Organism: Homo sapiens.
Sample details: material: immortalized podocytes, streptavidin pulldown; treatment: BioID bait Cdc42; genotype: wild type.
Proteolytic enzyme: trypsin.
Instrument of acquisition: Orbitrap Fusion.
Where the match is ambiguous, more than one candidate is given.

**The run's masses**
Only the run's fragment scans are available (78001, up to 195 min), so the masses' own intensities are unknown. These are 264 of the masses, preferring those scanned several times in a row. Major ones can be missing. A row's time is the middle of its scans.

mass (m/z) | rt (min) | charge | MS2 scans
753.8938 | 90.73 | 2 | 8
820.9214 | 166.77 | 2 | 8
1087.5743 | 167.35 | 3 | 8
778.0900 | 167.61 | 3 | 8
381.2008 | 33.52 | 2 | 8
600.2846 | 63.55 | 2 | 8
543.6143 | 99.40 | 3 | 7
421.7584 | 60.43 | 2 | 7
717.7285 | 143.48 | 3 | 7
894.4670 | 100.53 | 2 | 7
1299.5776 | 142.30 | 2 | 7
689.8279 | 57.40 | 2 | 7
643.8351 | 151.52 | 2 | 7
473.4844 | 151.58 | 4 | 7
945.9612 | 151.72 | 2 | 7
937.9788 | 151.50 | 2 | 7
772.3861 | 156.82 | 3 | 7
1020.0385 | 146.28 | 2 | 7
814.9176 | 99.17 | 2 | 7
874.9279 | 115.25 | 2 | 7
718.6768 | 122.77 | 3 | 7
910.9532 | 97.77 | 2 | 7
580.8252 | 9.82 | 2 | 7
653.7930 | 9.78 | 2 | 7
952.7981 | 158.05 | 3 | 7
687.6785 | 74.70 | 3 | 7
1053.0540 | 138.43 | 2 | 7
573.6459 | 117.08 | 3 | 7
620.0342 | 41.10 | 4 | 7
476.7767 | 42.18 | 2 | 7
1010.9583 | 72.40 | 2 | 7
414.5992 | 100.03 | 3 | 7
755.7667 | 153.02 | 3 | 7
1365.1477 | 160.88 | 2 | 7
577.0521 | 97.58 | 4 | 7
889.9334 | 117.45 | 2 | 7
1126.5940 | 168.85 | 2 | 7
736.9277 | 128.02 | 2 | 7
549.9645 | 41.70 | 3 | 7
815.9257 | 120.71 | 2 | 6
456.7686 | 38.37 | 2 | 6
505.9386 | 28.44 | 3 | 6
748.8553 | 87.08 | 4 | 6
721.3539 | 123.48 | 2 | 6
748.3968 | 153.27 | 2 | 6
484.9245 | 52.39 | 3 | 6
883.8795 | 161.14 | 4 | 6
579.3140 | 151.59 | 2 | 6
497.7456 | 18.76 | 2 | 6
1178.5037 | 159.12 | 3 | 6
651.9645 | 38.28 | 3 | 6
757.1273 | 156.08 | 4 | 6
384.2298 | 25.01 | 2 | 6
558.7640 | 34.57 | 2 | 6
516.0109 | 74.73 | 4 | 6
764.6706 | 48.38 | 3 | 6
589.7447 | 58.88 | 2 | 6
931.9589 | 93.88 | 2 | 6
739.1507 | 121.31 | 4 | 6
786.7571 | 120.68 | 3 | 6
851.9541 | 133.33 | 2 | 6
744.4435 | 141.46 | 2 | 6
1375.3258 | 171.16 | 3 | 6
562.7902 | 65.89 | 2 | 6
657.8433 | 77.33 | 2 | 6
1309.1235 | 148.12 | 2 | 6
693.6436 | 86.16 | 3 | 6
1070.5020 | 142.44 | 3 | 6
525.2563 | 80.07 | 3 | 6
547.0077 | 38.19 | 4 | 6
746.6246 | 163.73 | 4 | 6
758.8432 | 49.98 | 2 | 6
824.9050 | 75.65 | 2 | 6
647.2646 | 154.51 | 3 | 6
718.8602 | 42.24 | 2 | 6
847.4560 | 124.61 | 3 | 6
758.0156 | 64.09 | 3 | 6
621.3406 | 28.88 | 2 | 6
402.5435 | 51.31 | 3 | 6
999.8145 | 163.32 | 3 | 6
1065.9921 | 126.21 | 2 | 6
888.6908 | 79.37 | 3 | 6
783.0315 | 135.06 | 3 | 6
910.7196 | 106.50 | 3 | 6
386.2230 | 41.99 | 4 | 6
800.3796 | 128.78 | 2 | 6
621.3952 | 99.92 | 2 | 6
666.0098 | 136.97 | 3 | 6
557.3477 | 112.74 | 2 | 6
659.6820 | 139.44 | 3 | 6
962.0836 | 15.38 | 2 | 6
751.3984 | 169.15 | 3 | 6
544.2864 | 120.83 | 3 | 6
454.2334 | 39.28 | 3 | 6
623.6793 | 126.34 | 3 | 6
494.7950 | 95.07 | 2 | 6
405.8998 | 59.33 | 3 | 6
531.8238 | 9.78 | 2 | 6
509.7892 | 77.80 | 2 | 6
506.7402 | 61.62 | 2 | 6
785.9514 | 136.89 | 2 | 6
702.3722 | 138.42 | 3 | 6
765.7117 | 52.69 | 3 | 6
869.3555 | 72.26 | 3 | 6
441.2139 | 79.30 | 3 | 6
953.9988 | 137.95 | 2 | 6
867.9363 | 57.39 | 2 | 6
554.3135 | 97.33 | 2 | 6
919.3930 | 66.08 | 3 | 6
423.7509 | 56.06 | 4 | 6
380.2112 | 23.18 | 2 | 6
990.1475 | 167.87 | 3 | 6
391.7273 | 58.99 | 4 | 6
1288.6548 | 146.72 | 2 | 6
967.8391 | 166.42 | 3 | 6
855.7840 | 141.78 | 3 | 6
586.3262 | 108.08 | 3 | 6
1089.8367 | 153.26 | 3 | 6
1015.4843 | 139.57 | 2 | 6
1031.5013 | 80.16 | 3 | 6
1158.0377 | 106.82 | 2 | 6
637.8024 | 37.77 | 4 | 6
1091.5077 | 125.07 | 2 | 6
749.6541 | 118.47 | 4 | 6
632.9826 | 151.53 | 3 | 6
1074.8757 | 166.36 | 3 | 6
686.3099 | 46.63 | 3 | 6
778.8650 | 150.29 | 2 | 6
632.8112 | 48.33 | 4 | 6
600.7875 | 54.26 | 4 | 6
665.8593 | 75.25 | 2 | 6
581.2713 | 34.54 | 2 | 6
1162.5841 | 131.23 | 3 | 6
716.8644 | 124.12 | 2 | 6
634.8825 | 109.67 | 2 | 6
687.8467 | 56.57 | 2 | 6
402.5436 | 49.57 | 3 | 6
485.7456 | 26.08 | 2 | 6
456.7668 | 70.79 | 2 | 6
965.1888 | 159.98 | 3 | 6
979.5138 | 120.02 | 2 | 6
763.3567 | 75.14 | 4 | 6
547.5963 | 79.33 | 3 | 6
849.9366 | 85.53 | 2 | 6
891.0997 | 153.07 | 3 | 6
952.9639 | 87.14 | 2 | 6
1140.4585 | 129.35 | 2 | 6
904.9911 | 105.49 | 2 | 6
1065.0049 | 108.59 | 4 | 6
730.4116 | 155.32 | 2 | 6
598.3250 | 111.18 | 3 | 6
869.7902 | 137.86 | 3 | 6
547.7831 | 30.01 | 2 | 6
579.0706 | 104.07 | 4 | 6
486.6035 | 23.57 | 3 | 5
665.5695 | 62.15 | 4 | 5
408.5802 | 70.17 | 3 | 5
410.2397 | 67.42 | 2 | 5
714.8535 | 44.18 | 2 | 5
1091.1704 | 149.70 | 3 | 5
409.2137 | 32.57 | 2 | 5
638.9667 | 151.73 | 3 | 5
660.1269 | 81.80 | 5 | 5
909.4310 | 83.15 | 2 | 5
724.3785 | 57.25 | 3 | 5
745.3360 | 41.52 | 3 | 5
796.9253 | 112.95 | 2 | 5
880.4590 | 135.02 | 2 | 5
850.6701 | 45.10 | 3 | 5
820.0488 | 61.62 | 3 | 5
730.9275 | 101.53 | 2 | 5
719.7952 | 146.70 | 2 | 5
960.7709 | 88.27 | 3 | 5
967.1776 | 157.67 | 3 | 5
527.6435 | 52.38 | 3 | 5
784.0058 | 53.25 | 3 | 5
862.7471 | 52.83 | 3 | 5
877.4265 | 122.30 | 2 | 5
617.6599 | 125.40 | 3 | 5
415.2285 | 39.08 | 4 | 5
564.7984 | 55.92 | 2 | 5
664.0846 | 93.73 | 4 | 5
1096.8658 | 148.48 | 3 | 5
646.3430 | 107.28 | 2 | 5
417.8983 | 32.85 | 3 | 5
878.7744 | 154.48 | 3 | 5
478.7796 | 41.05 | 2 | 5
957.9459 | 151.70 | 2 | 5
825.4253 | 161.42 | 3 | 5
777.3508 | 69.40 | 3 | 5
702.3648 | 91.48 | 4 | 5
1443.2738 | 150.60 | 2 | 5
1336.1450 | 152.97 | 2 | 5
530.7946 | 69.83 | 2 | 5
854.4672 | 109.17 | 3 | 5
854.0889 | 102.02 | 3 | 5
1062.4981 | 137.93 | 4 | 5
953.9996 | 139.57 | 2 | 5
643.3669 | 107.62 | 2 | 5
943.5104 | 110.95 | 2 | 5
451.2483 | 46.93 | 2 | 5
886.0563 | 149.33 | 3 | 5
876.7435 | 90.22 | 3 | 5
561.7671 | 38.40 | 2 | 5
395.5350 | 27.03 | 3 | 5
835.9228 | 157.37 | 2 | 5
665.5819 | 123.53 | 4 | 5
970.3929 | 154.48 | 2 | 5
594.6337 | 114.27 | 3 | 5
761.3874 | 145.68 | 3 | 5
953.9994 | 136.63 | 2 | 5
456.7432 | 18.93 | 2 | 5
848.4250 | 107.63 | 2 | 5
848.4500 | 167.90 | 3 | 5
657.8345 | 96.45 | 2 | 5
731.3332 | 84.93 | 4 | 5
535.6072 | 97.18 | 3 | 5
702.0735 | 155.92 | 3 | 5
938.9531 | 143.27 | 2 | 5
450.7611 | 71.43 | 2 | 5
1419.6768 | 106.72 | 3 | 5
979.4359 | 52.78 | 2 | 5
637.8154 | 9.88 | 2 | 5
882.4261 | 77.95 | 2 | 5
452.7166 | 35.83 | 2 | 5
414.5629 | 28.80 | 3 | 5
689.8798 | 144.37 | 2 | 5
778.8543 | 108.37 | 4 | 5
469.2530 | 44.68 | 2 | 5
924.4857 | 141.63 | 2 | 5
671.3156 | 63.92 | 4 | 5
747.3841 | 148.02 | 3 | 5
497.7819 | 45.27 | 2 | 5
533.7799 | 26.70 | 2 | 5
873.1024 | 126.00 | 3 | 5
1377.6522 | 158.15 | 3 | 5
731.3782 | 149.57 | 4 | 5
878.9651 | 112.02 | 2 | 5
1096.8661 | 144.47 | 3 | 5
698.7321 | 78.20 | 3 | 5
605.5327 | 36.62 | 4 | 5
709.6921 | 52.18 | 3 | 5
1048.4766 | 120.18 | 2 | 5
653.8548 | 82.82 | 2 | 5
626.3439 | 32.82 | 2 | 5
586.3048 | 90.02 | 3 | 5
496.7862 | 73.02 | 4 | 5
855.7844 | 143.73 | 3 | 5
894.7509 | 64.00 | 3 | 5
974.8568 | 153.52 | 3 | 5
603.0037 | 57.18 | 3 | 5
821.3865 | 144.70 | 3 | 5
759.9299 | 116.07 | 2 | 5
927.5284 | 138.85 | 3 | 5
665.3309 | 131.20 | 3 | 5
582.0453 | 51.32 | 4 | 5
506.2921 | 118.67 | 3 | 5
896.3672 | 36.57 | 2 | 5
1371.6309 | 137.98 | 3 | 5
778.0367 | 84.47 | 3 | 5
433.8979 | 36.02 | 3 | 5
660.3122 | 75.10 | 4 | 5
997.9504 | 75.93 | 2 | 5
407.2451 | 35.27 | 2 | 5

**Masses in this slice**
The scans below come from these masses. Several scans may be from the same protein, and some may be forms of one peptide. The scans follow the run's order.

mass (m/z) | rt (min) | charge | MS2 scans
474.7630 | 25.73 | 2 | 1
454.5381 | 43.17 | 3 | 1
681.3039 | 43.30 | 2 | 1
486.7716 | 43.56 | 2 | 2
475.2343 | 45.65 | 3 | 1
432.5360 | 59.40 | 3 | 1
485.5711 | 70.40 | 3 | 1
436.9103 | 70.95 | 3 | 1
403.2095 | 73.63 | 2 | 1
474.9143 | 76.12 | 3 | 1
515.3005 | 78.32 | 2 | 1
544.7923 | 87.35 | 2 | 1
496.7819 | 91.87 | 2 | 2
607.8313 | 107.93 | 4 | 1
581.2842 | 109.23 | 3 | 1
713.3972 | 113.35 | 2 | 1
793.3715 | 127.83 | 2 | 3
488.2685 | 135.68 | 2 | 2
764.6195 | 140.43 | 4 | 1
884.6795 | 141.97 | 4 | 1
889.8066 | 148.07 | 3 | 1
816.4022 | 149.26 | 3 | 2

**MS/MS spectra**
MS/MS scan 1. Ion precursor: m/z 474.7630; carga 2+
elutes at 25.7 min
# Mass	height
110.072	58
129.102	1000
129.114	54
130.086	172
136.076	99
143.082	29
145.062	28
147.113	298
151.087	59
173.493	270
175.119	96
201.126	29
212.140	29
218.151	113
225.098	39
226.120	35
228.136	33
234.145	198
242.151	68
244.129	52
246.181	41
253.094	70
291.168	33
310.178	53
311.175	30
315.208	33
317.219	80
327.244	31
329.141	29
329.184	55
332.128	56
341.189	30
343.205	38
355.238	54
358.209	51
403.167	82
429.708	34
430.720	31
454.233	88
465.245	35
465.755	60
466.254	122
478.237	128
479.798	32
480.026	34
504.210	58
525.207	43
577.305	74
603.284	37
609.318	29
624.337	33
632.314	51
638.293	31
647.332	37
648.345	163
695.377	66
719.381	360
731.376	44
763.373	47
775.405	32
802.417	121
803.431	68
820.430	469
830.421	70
Proposed peptides:
#1 KTAAVC[Carboxymethyl]VAK - 0.99
Protein: AP-2 complex subunit beta (AP2B1, P63010) (or a close relative)
Fragment assignments:
129.10  y1-H2O
130.09  y1-NH3
147.11  y1
201.13  y2-NH3
212.14  b2-H2O
218.15  y2
226.12  internal TAA-H2O
242.15  internal AAV
244.13  internal TAA
317.22  y3
332.13  internal AVC[Carboxymethyl]
403.17  internal AAVC[Carboxymethyl]
465.76  parent-H2O++
466.25  parent-NH3++
478.24  y4
577.31  y5
632.31  b6
648.35  y6
719.38  y7
731.38  b7
802.42  b8
820.43  y8
Probably co-isolated: DHASNIYK, 2+, precursor 474.23. Ions: b2 253.09, y2 310.18, b5 525.21, y5 624.34, b6 638.29, y6 695.38

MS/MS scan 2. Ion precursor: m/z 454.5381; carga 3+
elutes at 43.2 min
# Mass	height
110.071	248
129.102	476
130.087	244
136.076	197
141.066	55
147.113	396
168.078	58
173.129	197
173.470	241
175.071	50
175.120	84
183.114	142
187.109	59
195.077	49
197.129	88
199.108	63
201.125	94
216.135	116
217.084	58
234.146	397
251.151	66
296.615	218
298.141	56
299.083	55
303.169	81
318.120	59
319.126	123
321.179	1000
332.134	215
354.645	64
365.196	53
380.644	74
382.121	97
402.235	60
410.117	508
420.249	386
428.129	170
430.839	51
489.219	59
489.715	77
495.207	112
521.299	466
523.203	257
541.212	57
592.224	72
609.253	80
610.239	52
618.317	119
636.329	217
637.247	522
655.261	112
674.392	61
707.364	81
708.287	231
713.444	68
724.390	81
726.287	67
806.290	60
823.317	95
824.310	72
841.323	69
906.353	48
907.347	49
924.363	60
Proposed peptides:
#1 EC[Carboxymethyl]HLNADTVSSK - 0.99
Protein: AP-2 complex subunit beta (AP2B1, P63010)
Fragment assignments:
110.07  imm H
129.10  y1-H2O
130.09  y1-NH3
147.11  y1
173.13  internal TV-CO
175.07  internal SS
183.11  internal TV-H2O
187.11  internal VS
201.13  internal TV
216.14  y2-H2O
217.08  internal DT
234.15  y2
251.15  internal HL
299.08  internal C[Carboxymethyl]H
303.17  y3-H2O
319.13  b5-H2O++
321.18  y3
354.65  b6-H2O++
365.20  internal HLN
402.24  y4-H2O
410.12  b3-H2O
420.25  y4
428.13  b3
521.30  y5
523.20  b4-H2O
541.21  b4
618.32  y6-H2O
636.33  y6
637.25  b5-H2O
655.26  b5
707.36  y7
708.29  b6-H2O
726.29  b6
823.32  b7-H2O
841.32  b7
924.36  b8-H2O

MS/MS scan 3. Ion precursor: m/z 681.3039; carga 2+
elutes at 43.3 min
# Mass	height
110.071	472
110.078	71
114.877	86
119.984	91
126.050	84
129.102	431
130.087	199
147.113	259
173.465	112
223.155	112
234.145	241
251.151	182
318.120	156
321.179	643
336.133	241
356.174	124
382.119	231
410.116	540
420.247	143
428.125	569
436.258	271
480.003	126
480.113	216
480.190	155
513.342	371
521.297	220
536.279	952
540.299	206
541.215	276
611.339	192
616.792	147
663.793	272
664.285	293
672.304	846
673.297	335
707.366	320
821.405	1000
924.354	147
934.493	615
The same neutral mass as scan 2, in a different charge state and at about the same time. Shared peaks include that scan's b3, b4, y1, y2, y3, y4, y5 and y7.
Proposed peptides:
#1 EC[Carboxymethyl]HLNADTVSSK - 0.99
Protein: AP-2 complex subunit beta (AP2B1, P63010)
Fragment assignments:
110.07  imm H
129.10  y1-H2O
130.09  y1-NH3
147.11  y1
223.16  internal HL-CO
234.15  y2
251.15  internal HL
321.18  y3
410.12  b3-H2O
420.25  y4
428.13  b3
521.30  y5
536.28  y10++
541.22  b4
616.79  y11++
672.30  parent-H2O++
707.37  y7
821.41  y8
924.35  b8-H2O
934.49  y9

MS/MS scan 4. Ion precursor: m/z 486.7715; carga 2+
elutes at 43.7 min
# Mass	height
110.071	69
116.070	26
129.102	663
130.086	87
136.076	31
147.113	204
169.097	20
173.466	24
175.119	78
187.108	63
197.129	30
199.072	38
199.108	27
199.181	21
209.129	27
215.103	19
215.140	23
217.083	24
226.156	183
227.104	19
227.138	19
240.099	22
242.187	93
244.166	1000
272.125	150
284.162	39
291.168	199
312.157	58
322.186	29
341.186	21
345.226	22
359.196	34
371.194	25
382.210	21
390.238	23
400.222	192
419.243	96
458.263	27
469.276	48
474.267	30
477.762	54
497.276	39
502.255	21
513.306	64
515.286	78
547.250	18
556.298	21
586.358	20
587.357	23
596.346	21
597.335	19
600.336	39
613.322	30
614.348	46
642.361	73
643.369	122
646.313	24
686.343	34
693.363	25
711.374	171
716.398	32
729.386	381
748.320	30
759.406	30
Proposed peptides:
#1 ISSQVVDPK - 0.95
Protein: Biorientation of chromosomes in cell division protein 1-like 2 (BOD1L2, Q8IYS8)
Fragment assignments:
129.10  y1-H2O
130.09  y1-NH3
147.11  y1
187.11  internal VD-CO
215.10  internal VD
226.16  y2-H2O
227.14  y2-NH3
244.17  y2
312.16  internal VDP
341.19  y3-H2O
359.20  y3
458.26  y4
477.76  parent-H2O++
497.28  b5-H2O
515.29  b5
586.36  a6
596.35  b6-H2O
597.34  b6-NH3
614.35  b6
711.37  b7-H2O
729.39  b7

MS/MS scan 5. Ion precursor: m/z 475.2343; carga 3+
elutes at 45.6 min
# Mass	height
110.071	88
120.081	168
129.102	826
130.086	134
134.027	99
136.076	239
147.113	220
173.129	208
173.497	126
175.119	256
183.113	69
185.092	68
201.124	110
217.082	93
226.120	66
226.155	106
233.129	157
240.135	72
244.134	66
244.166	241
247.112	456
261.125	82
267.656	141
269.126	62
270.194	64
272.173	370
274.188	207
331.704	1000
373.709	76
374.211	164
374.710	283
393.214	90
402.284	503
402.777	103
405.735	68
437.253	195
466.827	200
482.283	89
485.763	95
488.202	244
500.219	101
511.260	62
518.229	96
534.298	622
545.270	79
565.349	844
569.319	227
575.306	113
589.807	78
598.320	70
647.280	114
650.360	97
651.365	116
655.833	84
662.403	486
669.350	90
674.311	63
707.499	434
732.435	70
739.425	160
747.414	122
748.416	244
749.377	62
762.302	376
Proposed peptides:
#1 C[Carboxymethyl]LKDEDPYVRK - 0.99
Protein: AP-2 complex subunit beta (AP2B1, P63010) (or a close relative)
Fragment assignments:
129.10  y1-H2O
130.09  y1-NH3
134.03  a1
136.08  imm Y
147.11  y1
247.11  a2
331.70  y5++
402.28  y3
488.20  internal KDED
500.22  b4-H2O
511.26  y8++
518.23  b4
565.35  y4
575.31  y9++
647.28  b5
662.40  y5
762.30  b6

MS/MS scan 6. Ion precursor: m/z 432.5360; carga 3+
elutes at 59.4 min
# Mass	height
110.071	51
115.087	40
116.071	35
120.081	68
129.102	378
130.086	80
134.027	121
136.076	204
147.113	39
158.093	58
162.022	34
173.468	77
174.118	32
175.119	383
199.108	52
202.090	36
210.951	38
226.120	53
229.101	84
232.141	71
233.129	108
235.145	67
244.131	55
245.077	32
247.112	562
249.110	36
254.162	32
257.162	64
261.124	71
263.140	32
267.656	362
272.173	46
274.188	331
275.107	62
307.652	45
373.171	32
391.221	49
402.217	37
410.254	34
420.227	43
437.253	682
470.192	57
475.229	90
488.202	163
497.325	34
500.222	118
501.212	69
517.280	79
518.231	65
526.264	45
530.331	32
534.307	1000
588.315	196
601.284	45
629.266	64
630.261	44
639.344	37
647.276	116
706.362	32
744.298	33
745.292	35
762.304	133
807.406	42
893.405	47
Relative to scan 5, this peptide measures about 128.09 Da lighter. Recurring here: that scan's b4, b5 and b6. Moved by the same mass, divided by the ion's charge: scan 5's y3 to 274.19 (y2 here), y4 to 437.25 (y3 here), y5 to 534.31 (y4 here), y5++ to 267.66 (y4++ here).
Proposed peptides:
#1 C[Carboxymethyl]LKDEDPYVR - 0.99
Protein: AP-2 complex subunit beta (AP2B1, P63010) (or a close relative)
Fragment assignments:
134.03  a1
136.08  imm Y
158.09  y1-NH3
175.12  y1
233.13  internal PY-CO
235.15  internal YV-CO
244.13  internal KD
245.08  internal DE
247.11  a2
257.16  y2-NH3
261.12  internal PY
263.14  internal YV
267.66  y4++
274.19  y2
275.11  b2
373.17  internal KDE
420.23  y3-NH3
437.25  y3
488.20  internal KDED
500.22  b4-H2O
517.28  y4-NH3
518.23  b4
534.31  y4
629.27  b5-H2O
647.28  b5
744.30  b6-H2O
762.30  b6
893.41  y7

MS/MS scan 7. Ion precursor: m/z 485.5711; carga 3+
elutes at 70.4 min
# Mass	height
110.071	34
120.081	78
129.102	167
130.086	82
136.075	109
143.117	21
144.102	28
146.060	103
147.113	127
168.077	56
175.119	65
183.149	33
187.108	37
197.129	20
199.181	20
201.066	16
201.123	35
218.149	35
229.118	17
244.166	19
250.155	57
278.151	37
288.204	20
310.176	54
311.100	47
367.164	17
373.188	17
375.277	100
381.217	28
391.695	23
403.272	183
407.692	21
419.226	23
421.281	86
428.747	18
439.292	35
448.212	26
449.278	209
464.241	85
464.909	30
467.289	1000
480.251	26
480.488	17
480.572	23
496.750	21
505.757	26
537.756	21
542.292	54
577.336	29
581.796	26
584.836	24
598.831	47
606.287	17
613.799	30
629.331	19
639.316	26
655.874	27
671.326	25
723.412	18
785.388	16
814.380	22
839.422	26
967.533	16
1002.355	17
Proposed peptides:
#1 LDHK[Carboxymethyl]FDLM[Oxidation]YAK - 0.70
Protein: Tubulin alpha-1B chain (TUBA1B, P68363) (or a close relative), if the peptide is right
Fragment assignments:
110.07  imm H
120.08  imm F
129.10  y1-H2O
130.09  y1-NH3
136.08  imm Y
147.11  y1
201.12  a2
218.15  y2
229.12  b2
381.22  y3
407.69  b6++
464.24  b7++
537.76  b8++
577.34  y5-CH4SO
613.80  y9++
639.32  y10-CH4SO++
671.33  y10++
814.38  b6

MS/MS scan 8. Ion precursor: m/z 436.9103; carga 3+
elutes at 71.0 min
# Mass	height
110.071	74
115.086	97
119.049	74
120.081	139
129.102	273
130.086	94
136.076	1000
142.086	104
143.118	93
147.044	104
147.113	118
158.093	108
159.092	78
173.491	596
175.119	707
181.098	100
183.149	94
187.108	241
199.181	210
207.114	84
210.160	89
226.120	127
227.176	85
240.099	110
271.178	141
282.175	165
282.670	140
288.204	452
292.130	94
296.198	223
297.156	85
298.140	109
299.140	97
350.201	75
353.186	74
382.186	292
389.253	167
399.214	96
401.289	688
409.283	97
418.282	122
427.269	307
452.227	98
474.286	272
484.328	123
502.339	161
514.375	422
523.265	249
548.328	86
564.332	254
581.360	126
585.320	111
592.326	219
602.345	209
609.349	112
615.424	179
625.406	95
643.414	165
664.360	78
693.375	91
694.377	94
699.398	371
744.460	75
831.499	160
Proposed peptides:
#1 YQK[Carboxymethyl]STELLIR - 0.75
Protein: Histone H3.3 (H3-3A, P84243) (or a close relative), if the peptide is right
Fragment assignments:
136.08  imm Y
158.09  y1-NH3
175.12  y1
271.18  y2-NH3
288.20  y2
292.13  b2
401.29  y3
514.38  y4
564.33  y9-H2O++
625.41  y5-H2O
643.41  y5
744.46  y6
831.50  y7

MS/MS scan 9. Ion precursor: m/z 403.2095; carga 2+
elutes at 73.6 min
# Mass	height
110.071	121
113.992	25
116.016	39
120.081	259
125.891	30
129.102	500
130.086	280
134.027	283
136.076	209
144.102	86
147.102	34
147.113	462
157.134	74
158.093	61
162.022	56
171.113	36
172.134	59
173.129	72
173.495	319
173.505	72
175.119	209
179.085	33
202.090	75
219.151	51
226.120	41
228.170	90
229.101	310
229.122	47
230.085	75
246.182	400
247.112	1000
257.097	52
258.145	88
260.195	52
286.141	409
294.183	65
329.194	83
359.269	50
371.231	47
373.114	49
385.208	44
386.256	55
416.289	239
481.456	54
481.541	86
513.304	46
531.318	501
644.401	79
Proposed peptides:
#1 C[Carboxymethyl]LDGIVK - 0.99
Protein: Formin-binding protein 1 (FNBP1, Q96RU3)
Fragment assignments:
129.10  y1-H2O
130.09  y1-NH3
134.03  a1
147.11  y1
171.11  internal GI
228.17  y2-H2O
246.18  y2
247.11  a2
257.10  b2-H2O
286.14  internal LDG
359.27  y3
385.21  internal DGIV
416.29  y4
513.30  y5-H2O
531.32  y5
644.40  y6

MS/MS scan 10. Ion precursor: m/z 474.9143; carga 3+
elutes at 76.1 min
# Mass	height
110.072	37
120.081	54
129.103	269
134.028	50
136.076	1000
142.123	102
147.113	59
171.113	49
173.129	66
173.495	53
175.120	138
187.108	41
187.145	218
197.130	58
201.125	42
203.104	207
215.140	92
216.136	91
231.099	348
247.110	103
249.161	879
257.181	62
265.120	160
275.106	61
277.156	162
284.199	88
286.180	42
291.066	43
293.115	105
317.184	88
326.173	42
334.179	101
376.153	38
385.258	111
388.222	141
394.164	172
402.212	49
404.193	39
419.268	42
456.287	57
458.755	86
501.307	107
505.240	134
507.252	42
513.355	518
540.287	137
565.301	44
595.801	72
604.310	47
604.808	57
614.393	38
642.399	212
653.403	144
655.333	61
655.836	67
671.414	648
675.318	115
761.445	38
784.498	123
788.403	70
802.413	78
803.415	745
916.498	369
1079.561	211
Proposed peptides:
#1 ITEYLC[Carboxymethyl]EPLRK - 0.99
Protein: AP-2 complex subunit beta (AP2B1, P63010) (or a close relative)
Fragment assignments:
129.10  y1-H2O
136.08  imm Y
147.11  y1
187.15  a2
197.13  b2-H2O
203.10  internal TE-CO
215.14  b2
231.10  internal TE
257.18  y4++
265.12  internal EY-CO
275.11  internal LC[Carboxymethyl]
291.07  internal C[Carboxymethyl]E
293.12  internal EY
326.17  b3-H2O
376.15  internal TEY-H2O
394.16  internal TEY
402.21  y6++
458.76  y7++
507.25  b4
513.36  y4
540.29  y8++
595.80  y9-H2O++
604.81  y9++
642.40  y5
655.33  y10++
655.84  y10++ isotope
803.42  y6
916.50  y7
1079.56  y8
Probably co-isolated: YLGLPGSLK, 2+, precursor 474.28. Ions: b2 277.16, b3 334.18, y5 501.31, y6 614.39, y7 671.41, y8 784.50

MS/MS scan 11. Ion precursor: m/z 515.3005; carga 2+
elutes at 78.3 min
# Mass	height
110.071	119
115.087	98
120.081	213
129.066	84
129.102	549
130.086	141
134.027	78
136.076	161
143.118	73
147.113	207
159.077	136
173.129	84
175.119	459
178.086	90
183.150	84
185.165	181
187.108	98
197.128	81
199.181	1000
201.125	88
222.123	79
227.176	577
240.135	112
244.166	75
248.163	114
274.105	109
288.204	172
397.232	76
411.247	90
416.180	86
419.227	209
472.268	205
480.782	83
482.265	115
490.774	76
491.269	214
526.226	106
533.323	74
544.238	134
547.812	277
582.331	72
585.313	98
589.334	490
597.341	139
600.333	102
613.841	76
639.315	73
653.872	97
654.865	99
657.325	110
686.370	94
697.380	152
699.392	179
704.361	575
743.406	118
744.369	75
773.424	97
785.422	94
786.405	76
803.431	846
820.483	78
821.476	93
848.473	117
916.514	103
Proposed peptides:
#1 LLVDGLGNTK - 0.99
Protein: Ankyrin repeat domain-containing protein 50 (ANKRD50, Q9ULJ7)
Fragment assignments:
129.10  y1-H2O
130.09  y1-NH3
147.11  y1
199.18  a2
227.18  b2
248.16  y2
419.23  y4
589.33  y6
704.36  y7
785.42  y8-H2O
786.41  y8-NH3
803.43  y8
916.51  y9

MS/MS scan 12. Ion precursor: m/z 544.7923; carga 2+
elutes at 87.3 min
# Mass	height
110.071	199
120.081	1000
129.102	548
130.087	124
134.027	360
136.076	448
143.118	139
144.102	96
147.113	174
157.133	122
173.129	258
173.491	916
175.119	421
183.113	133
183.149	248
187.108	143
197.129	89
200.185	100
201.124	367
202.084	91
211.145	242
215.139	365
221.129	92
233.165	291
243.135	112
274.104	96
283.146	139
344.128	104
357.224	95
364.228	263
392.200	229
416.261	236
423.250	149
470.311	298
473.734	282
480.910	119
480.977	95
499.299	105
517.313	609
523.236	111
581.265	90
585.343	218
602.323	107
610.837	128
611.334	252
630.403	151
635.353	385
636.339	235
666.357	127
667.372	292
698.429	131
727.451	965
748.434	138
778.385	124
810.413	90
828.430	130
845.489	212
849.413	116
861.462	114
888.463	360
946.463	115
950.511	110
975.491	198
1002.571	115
Proposed peptides:
#1 LSC[Carboxymethyl]PITALGR - 0.99
Protein: Probable ATP-dependent RNA helicase DHX37 (DHX37, Q8IY37)
Fragment assignments:
173.13  a2
175.12  y1
183.11  b2-H2O
201.12  b2
344.13  b3-H2O
364.23  y7++
416.26  y4
499.30  y5-H2O
517.31  y5
630.40  y6
727.45  y7
888.46  y8
975.49  y9

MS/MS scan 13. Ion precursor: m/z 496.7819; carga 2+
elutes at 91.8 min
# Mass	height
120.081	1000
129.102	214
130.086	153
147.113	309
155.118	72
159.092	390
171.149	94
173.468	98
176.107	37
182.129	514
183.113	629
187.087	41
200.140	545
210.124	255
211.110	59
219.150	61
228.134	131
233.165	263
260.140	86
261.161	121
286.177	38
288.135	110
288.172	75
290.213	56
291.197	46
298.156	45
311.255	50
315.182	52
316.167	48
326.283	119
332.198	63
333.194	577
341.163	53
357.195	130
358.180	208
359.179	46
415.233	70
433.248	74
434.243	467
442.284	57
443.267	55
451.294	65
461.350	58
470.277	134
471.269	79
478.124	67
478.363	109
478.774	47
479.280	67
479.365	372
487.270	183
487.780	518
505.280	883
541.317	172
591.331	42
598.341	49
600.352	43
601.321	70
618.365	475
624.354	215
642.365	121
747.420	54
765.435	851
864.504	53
Proposed peptides:
#1 QVFLATWK - 0.99
Protein: AP-2 complex subunit beta (AP2B1, P63010)
Fragment assignments:
120.08  imm F
129.10  y1-H2O
130.09  y1-NH3
147.11  y1
159.09  imm W
200.14  a2
210.12  b2-H2O
211.11  b2-NH3
228.13  b2
233.17  internal FL-CO
260.14  internal TW-CO
261.16  internal FL
286.18  internal LAT
288.14  internal TW
315.18  y2-H2O
316.17  y2-NH3
332.20  internal FLA
333.19  y2
357.20  b3-H2O
358.18  b3-NH3
433.25  internal FLAT
434.24  y3
470.28  b4-H2O
487.27  y4-H2O
487.78  parent-H2O++
505.28  y4
541.32  b5-H2O
600.35  y5-H2O
618.37  y5
642.37  b6-H2O
747.42  y6-H2O
765.44  y6
864.50  y7

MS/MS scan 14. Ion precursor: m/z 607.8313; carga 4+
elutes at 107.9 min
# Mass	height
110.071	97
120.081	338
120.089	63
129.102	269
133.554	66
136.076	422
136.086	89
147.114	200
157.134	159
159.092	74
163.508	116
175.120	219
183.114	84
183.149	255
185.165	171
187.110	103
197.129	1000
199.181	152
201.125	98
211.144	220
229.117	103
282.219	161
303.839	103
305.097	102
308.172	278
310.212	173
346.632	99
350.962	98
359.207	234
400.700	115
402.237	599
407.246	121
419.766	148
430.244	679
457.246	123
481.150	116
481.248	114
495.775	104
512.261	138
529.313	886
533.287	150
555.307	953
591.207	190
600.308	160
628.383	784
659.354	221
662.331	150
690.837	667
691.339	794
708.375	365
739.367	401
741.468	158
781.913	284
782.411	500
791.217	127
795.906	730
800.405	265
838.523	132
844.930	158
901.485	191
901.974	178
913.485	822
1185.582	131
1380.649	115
Proposed peptides:
#1 GLHVVEIREEC[Carboxymethyl]GPLPIVVASPR - 0.99
Protein: Small ribosomal subunit protein uS5m (MRPS5, P82675)
Fragment assignments:
110.07  imm H
175.12  y1
308.17  b3
310.21  internal PIV
359.21  y3
407.25  b4
419.77  y8++
430.24  y4
529.31  y5
628.38  y6
662.33  b11++
690.84  b12++
691.34  b12++ isotope
739.37  b13++
741.47  y7
795.91  b14++
838.52  y8

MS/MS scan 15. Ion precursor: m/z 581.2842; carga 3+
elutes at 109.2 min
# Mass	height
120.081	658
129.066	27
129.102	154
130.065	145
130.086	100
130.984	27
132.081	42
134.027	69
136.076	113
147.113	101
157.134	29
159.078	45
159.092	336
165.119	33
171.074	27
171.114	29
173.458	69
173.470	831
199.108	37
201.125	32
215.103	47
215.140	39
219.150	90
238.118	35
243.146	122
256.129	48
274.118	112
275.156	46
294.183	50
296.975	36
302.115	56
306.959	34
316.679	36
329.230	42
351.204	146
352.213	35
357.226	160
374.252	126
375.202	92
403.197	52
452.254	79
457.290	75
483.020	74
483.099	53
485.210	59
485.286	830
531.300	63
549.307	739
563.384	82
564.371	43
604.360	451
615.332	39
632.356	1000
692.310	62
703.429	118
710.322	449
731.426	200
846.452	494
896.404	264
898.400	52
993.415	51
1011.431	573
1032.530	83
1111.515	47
Proposed peptides:
#1 RSIQFVDWC[Carboxymethyl]PTGFK - 0.99
Protein: Tubulin alpha-1B chain (TUBA1B, P68363) (or a close relative)
Fragment assignments:
120.08  imm F
129.10  y1-H2O
130.09  y1-NH3
147.11  y1
159.08  internal TG
159.09  imm W
171.11  internal PT-CO
199.11  internal PT
201.13  internal SI
215.10  internal VD
238.12  internal PTG-H2O
243.15  b4++
256.13  internal PTG
274.12  internal DW-CO
275.16  y5++
294.18  y2
302.12  internal DW
316.68  b5++
329.23  a3
351.20  y3
357.23  b3
375.20  internal QFV
403.20  internal PTGF
452.25  y4
457.29  a4
485.29  b4
531.30  y5-H2O
549.31  y5
604.36  a5
615.33  b5-NH3
632.36  b5
692.31  y6-H2O
703.43  a6
710.32  y6
731.43  b6
846.45  b7
896.40  y7
993.42  y8-H2O
1011.43  y8
1032.53  b8

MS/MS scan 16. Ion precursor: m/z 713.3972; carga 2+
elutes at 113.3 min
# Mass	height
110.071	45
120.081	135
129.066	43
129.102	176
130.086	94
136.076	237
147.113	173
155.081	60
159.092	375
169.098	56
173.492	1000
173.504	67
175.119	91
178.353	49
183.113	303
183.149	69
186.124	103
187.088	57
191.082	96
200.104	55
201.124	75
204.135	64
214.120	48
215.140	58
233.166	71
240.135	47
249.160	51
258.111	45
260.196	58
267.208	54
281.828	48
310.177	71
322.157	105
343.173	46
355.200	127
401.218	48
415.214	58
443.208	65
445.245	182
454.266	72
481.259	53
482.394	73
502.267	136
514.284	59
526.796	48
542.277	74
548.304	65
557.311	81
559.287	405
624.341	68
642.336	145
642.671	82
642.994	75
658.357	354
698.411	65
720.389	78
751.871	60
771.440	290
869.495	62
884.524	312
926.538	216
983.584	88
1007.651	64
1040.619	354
Proposed peptides:
#1 GAAWGVLLVGGPGSGK - 0.99
Protein: Ankyrin repeat domain-containing protein 50 (ANKRD50, Q9ULJ7)
Fragment assignments:
129.07  b2
129.10  y1-H2O
130.09  y1-NH3
147.11  y1
159.09  imm W
186.12  y2-H2O
200.10  b3
204.14  y2
214.12  internal VGG
415.21  a5
443.21  b5
445.25  y5
502.27  y6
514.28  a6
542.28  b6
559.29  y7
658.36  y8
771.44  y9
884.52  y10
983.58  y11
1040.62  y12

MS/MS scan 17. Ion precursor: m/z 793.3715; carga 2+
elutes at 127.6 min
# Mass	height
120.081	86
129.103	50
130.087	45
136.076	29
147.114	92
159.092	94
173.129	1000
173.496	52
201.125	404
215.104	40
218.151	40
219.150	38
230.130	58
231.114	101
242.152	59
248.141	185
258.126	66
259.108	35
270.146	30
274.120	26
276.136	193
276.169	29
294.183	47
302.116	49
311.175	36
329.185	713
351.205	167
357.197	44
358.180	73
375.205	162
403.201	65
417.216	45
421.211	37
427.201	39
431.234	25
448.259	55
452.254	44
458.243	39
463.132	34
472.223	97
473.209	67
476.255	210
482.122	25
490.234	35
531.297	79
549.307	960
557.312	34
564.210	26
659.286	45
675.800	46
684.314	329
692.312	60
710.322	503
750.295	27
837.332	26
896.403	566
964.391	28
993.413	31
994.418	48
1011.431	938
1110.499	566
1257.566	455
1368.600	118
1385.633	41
Against scan 15, this peptide measures about 156.10 Da lighter. The peaks in common include scan 15's y1, y2, y3, y4, y5, y6, y7 and y8. Shifted by that mass: scan 15's b3 to 201.13 (b2 here), b4 to 329.19 (b3 here), b5 to 476.26 (b4 here).
Proposed peptides:
#1 SIQFVDWC[Carboxymethyl]PTGFK - 0.99
Protein: Tubulin alpha-1B chain (TUBA1B, P68363) (or a close relative)
Fragment assignments:
120.08  imm F
129.10  y1-H2O
130.09  y1-NH3
147.11  y1
159.09  imm W
173.13  a2
201.13  b2
215.10  internal VD
242.15  internal IQ
248.14  internal QF-CO
274.12  internal DW-CO
276.14  internal QF
294.18  y2
302.12  internal DW
311.18  b3-H2O
329.19  b3
351.21  y3
375.21  internal QFV
403.20  internal PTGF
448.26  a4
452.25  y4
458.24  b4-H2O
463.13  internal DWC[Carboxymethyl]
476.26  b4
490.23  internal QFVD
531.30  y5-H2O
549.31  y5
557.31  b5-H2O
684.31  y11-H2O++
692.31  y6-H2O
710.32  y6
896.40  y7
993.41  y8-H2O
1011.43  y8
1110.50  y9
1257.57  y10
1368.60  y11-NH3
1385.63  y11

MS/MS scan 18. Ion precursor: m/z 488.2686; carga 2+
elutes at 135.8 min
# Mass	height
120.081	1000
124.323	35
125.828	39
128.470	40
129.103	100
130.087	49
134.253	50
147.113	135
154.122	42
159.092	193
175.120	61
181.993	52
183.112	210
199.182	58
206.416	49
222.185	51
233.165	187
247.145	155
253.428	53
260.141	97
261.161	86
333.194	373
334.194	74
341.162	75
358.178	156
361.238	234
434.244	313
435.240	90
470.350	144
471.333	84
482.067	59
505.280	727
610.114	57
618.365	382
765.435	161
Compared with scan 13, this peptide measures about 17.03 Da lighter. The peaks in common include scan 13's y1, y2, y3, y4, y5 and y6.
Proposed peptides:
#1 [Gln->pyro-Glu]-QVFLATWK - 0.99
Protein: AP-2 complex subunit beta (AP2B1, P63010)
Fragment assignments:
120.08  imm F
129.10  y1-H2O
130.09  y1-NH3
147.11  y1
159.09  imm W
183.11  a2
233.17  internal FL-CO
247.15  internal VF
261.16  internal FL
333.19  y2
358.18  b3
434.24  y3
505.28  y4
618.37  y5
765.44  y6

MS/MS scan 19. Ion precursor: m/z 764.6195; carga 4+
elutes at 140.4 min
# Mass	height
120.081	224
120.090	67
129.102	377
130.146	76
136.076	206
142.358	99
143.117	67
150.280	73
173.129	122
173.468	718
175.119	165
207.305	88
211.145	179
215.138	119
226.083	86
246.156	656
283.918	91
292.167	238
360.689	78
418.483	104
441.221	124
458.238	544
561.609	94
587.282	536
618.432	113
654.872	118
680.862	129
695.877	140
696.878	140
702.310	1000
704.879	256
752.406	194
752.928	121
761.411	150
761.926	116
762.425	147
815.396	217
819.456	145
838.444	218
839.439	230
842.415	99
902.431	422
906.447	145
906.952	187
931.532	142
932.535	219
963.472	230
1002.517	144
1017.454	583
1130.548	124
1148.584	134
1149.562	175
Proposed peptides:
#1 KYPNKYESIIATLC[Carboxymethyl]ENLDSLDEPDAR - 0.99
Protein: AP-2 complex subunit beta (AP2B1, P63010)
Fragment assignments:
136.08  imm Y
175.12  y1
215.14  internal TL
246.16  y2
292.17  b2
458.24  y4
587.28  y5
695.88  b12-H2O++
702.31  y6
704.88  b12++
752.41  b13-H2O++
761.41  b13++
815.40  y7
902.43  y8
906.45  b15++
906.95  b15++ isotope
963.47  b16++
1017.45  y9
1130.55  y10

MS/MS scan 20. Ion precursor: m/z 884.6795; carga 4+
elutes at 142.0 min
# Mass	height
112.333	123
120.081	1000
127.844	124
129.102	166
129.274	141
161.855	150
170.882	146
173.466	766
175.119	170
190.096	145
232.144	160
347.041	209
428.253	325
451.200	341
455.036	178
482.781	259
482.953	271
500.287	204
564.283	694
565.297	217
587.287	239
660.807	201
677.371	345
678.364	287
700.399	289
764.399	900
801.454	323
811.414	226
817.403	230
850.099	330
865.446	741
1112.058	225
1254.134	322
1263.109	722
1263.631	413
Proposed peptides:
#1 KLADQC[Carboxymethyl]TGLQGFLVFHSFGGGTGSGFTSLLM[Oxidation]ER - 0.90
Protein: Tubulin alpha-1B chain (TUBA1B, P68363) (or a close relative)
Fragment assignments:
120.08  imm F
175.12  y1
428.25  b4
451.20  y3
500.29  y4-CH4SO
564.28  y4
587.29  b11++
660.81  b12++
677.37  y5
700.40  y6-CH4SO
764.40  y6
801.45  y7-CH4SO
865.45  y7

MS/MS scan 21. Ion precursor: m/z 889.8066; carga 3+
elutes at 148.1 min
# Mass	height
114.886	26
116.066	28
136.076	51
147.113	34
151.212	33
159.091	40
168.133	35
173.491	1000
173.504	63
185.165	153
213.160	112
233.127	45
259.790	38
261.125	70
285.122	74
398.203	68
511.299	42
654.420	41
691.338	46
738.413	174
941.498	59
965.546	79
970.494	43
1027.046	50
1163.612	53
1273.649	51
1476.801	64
Proposed peptides:
#1 IVEPYIAWGYPNLK[Carboxymethyl]SVNELIYK - 0.35
Protein: Large ribosomal subunit protein uL30 (RPL7, P18124), if the peptide is right
Fragment assignments:
136.08  imm Y
147.11  y1
159.09  imm W
185.17  a2
213.16  b2
738.41  y12++
941.50  y15++
965.55  y8
1163.61  y19++

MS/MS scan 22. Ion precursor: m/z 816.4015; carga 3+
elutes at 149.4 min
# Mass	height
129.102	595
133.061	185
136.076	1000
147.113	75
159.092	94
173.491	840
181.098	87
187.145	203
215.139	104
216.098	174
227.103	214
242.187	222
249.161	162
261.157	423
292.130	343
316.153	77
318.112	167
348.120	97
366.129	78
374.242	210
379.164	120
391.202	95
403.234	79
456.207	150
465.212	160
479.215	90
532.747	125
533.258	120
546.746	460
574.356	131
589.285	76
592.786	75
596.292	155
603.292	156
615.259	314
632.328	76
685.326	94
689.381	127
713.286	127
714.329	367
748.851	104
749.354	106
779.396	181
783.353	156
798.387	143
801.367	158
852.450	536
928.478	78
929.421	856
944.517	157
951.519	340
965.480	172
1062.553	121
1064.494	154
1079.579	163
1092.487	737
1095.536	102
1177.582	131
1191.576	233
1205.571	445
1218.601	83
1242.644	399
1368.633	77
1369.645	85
Proposed peptides:
#1 C[Carboxymethyl]RAPEVSQYIYQVYDSILKN - 0.99
Protein: AP-2 complex subunit beta (AP2B1, P63010)
Fragment assignments:
133.06  y1
136.08  imm Y
216.10  internal SQ
227.10  internal PE
242.19  internal LK
261.16  y2
292.13  internal QY
316.15  internal EVS
348.12  internal YDS-H2O
366.13  internal YDS
374.24  y3
379.16  internal SQY
391.20  internal YQV
456.21  b8-H2O++
465.21  b8++
479.22  internal YDSI
546.75  b9++
574.36  y5
603.29  b10++
615.26  b5
689.38  y6
714.33  b6
748.85  b12++
749.35  b12++ isotope
783.35  b7-H2O
798.39  b13++
801.37  b7
852.45  y7
929.42  b8
951.52  y8
1062.55  y9-NH3
1064.49  a9
1079.58  y9
1092.49  b9
1177.58  a10
1205.57  b10
1242.64  y10
1368.63  b11
1369.65  b11 isotope

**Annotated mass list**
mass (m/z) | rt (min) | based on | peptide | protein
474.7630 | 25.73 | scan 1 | KTAAVC[Carboxymethyl]VAK | AP2B1 (or a close relative)
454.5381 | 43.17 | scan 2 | EC[Carboxymethyl]HLNADTVSSK | AP2B1
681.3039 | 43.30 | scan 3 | EC[Carboxymethyl]HLNADTVSSK | AP2B1
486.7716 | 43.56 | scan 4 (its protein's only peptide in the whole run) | ISSQVVDPK | BOD1L2 (rests on one peptide)
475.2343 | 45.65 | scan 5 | C[Carboxymethyl]LKDEDPYVRK | AP2B1 (or a close relative)
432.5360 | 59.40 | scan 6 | C[Carboxymethyl]LKDEDPYVR | AP2B1 (or a close relative)
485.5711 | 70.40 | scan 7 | LDHK[Carboxymethyl]FDLM[Oxidation]YAK (uncertain) | TUBA1B (or a close relative), if the peptide is right
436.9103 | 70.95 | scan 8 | YQK[Carboxymethyl]STELLIR (uncertain) | H3-3A (or a close relative), if the peptide is right
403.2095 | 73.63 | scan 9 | C[Carboxymethyl]LDGIVK | FNBP1
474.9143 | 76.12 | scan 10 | ITEYLC[Carboxymethyl]EPLRK | AP2B1 (or a close relative)
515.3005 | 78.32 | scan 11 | LLVDGLGNTK | ANKRD50
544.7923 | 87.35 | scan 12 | LSC[Carboxymethyl]PITALGR | DHX37
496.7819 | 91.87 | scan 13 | QVFLATWK | AP2B1
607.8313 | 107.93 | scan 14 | GLHVVEIREEC[Carboxymethyl]GPLPIVVASPR | MRPS5
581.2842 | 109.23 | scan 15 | RSIQFVDWC[Carboxymethyl]PTGFK | TUBA1B (or a close relative)
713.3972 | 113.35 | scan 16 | GAAWGVLLVGGPGSGK | ANKRD50
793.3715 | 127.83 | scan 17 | SIQFVDWC[Carboxymethyl]PTGFK | TUBA1B (or a close relative)
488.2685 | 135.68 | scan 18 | [Gln->pyro-Glu]-QVFLATWK | AP2B1
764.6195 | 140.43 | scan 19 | KYPNKYESIIATLC[Carboxymethyl]ENLDSLDEPDAR | AP2B1
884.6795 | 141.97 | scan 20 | KLADQC[Carboxymethyl]TGLQGFLVFHSFGGGTGSGFTSLLM[Oxidation]ER | TUBA1B (or a close relative)
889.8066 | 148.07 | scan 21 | IVEPYIAWGYPNLK[Carboxymethyl]SVNELIYK (only a guess) | RPL7, if the peptide is right
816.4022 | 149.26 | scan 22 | C[Carboxymethyl]RAPEVSQYIYQVYDSILKN | AP2B1

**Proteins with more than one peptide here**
- Scans 1, 2, 3, 5, 6, 10, 13, 18, 19 and 22: 8 peptides of AP-2 complex subunit beta (AP2B1, P63010). These scans cover residues 118-147, 420-445, 835-842, 856-867 and 918-937 of its 937 residues. 4 of the peptides could also come from a close relative.
- Scans 11 and 16: 2 peptides of Ankyrin repeat domain-containing protein 50 (ANKRD50, Q9ULJ7). These scans cover residues 68-83 and 395-404 of its 1429 residues.
- Scans 15, 17 and 20: 3 peptides of Tubulin alpha-1B chain (TUBA1B, P68363). These scans cover residues 124-156 and 339-352 of its 451 residues. Each could also come from a close relative. Scan 7 may belong here too.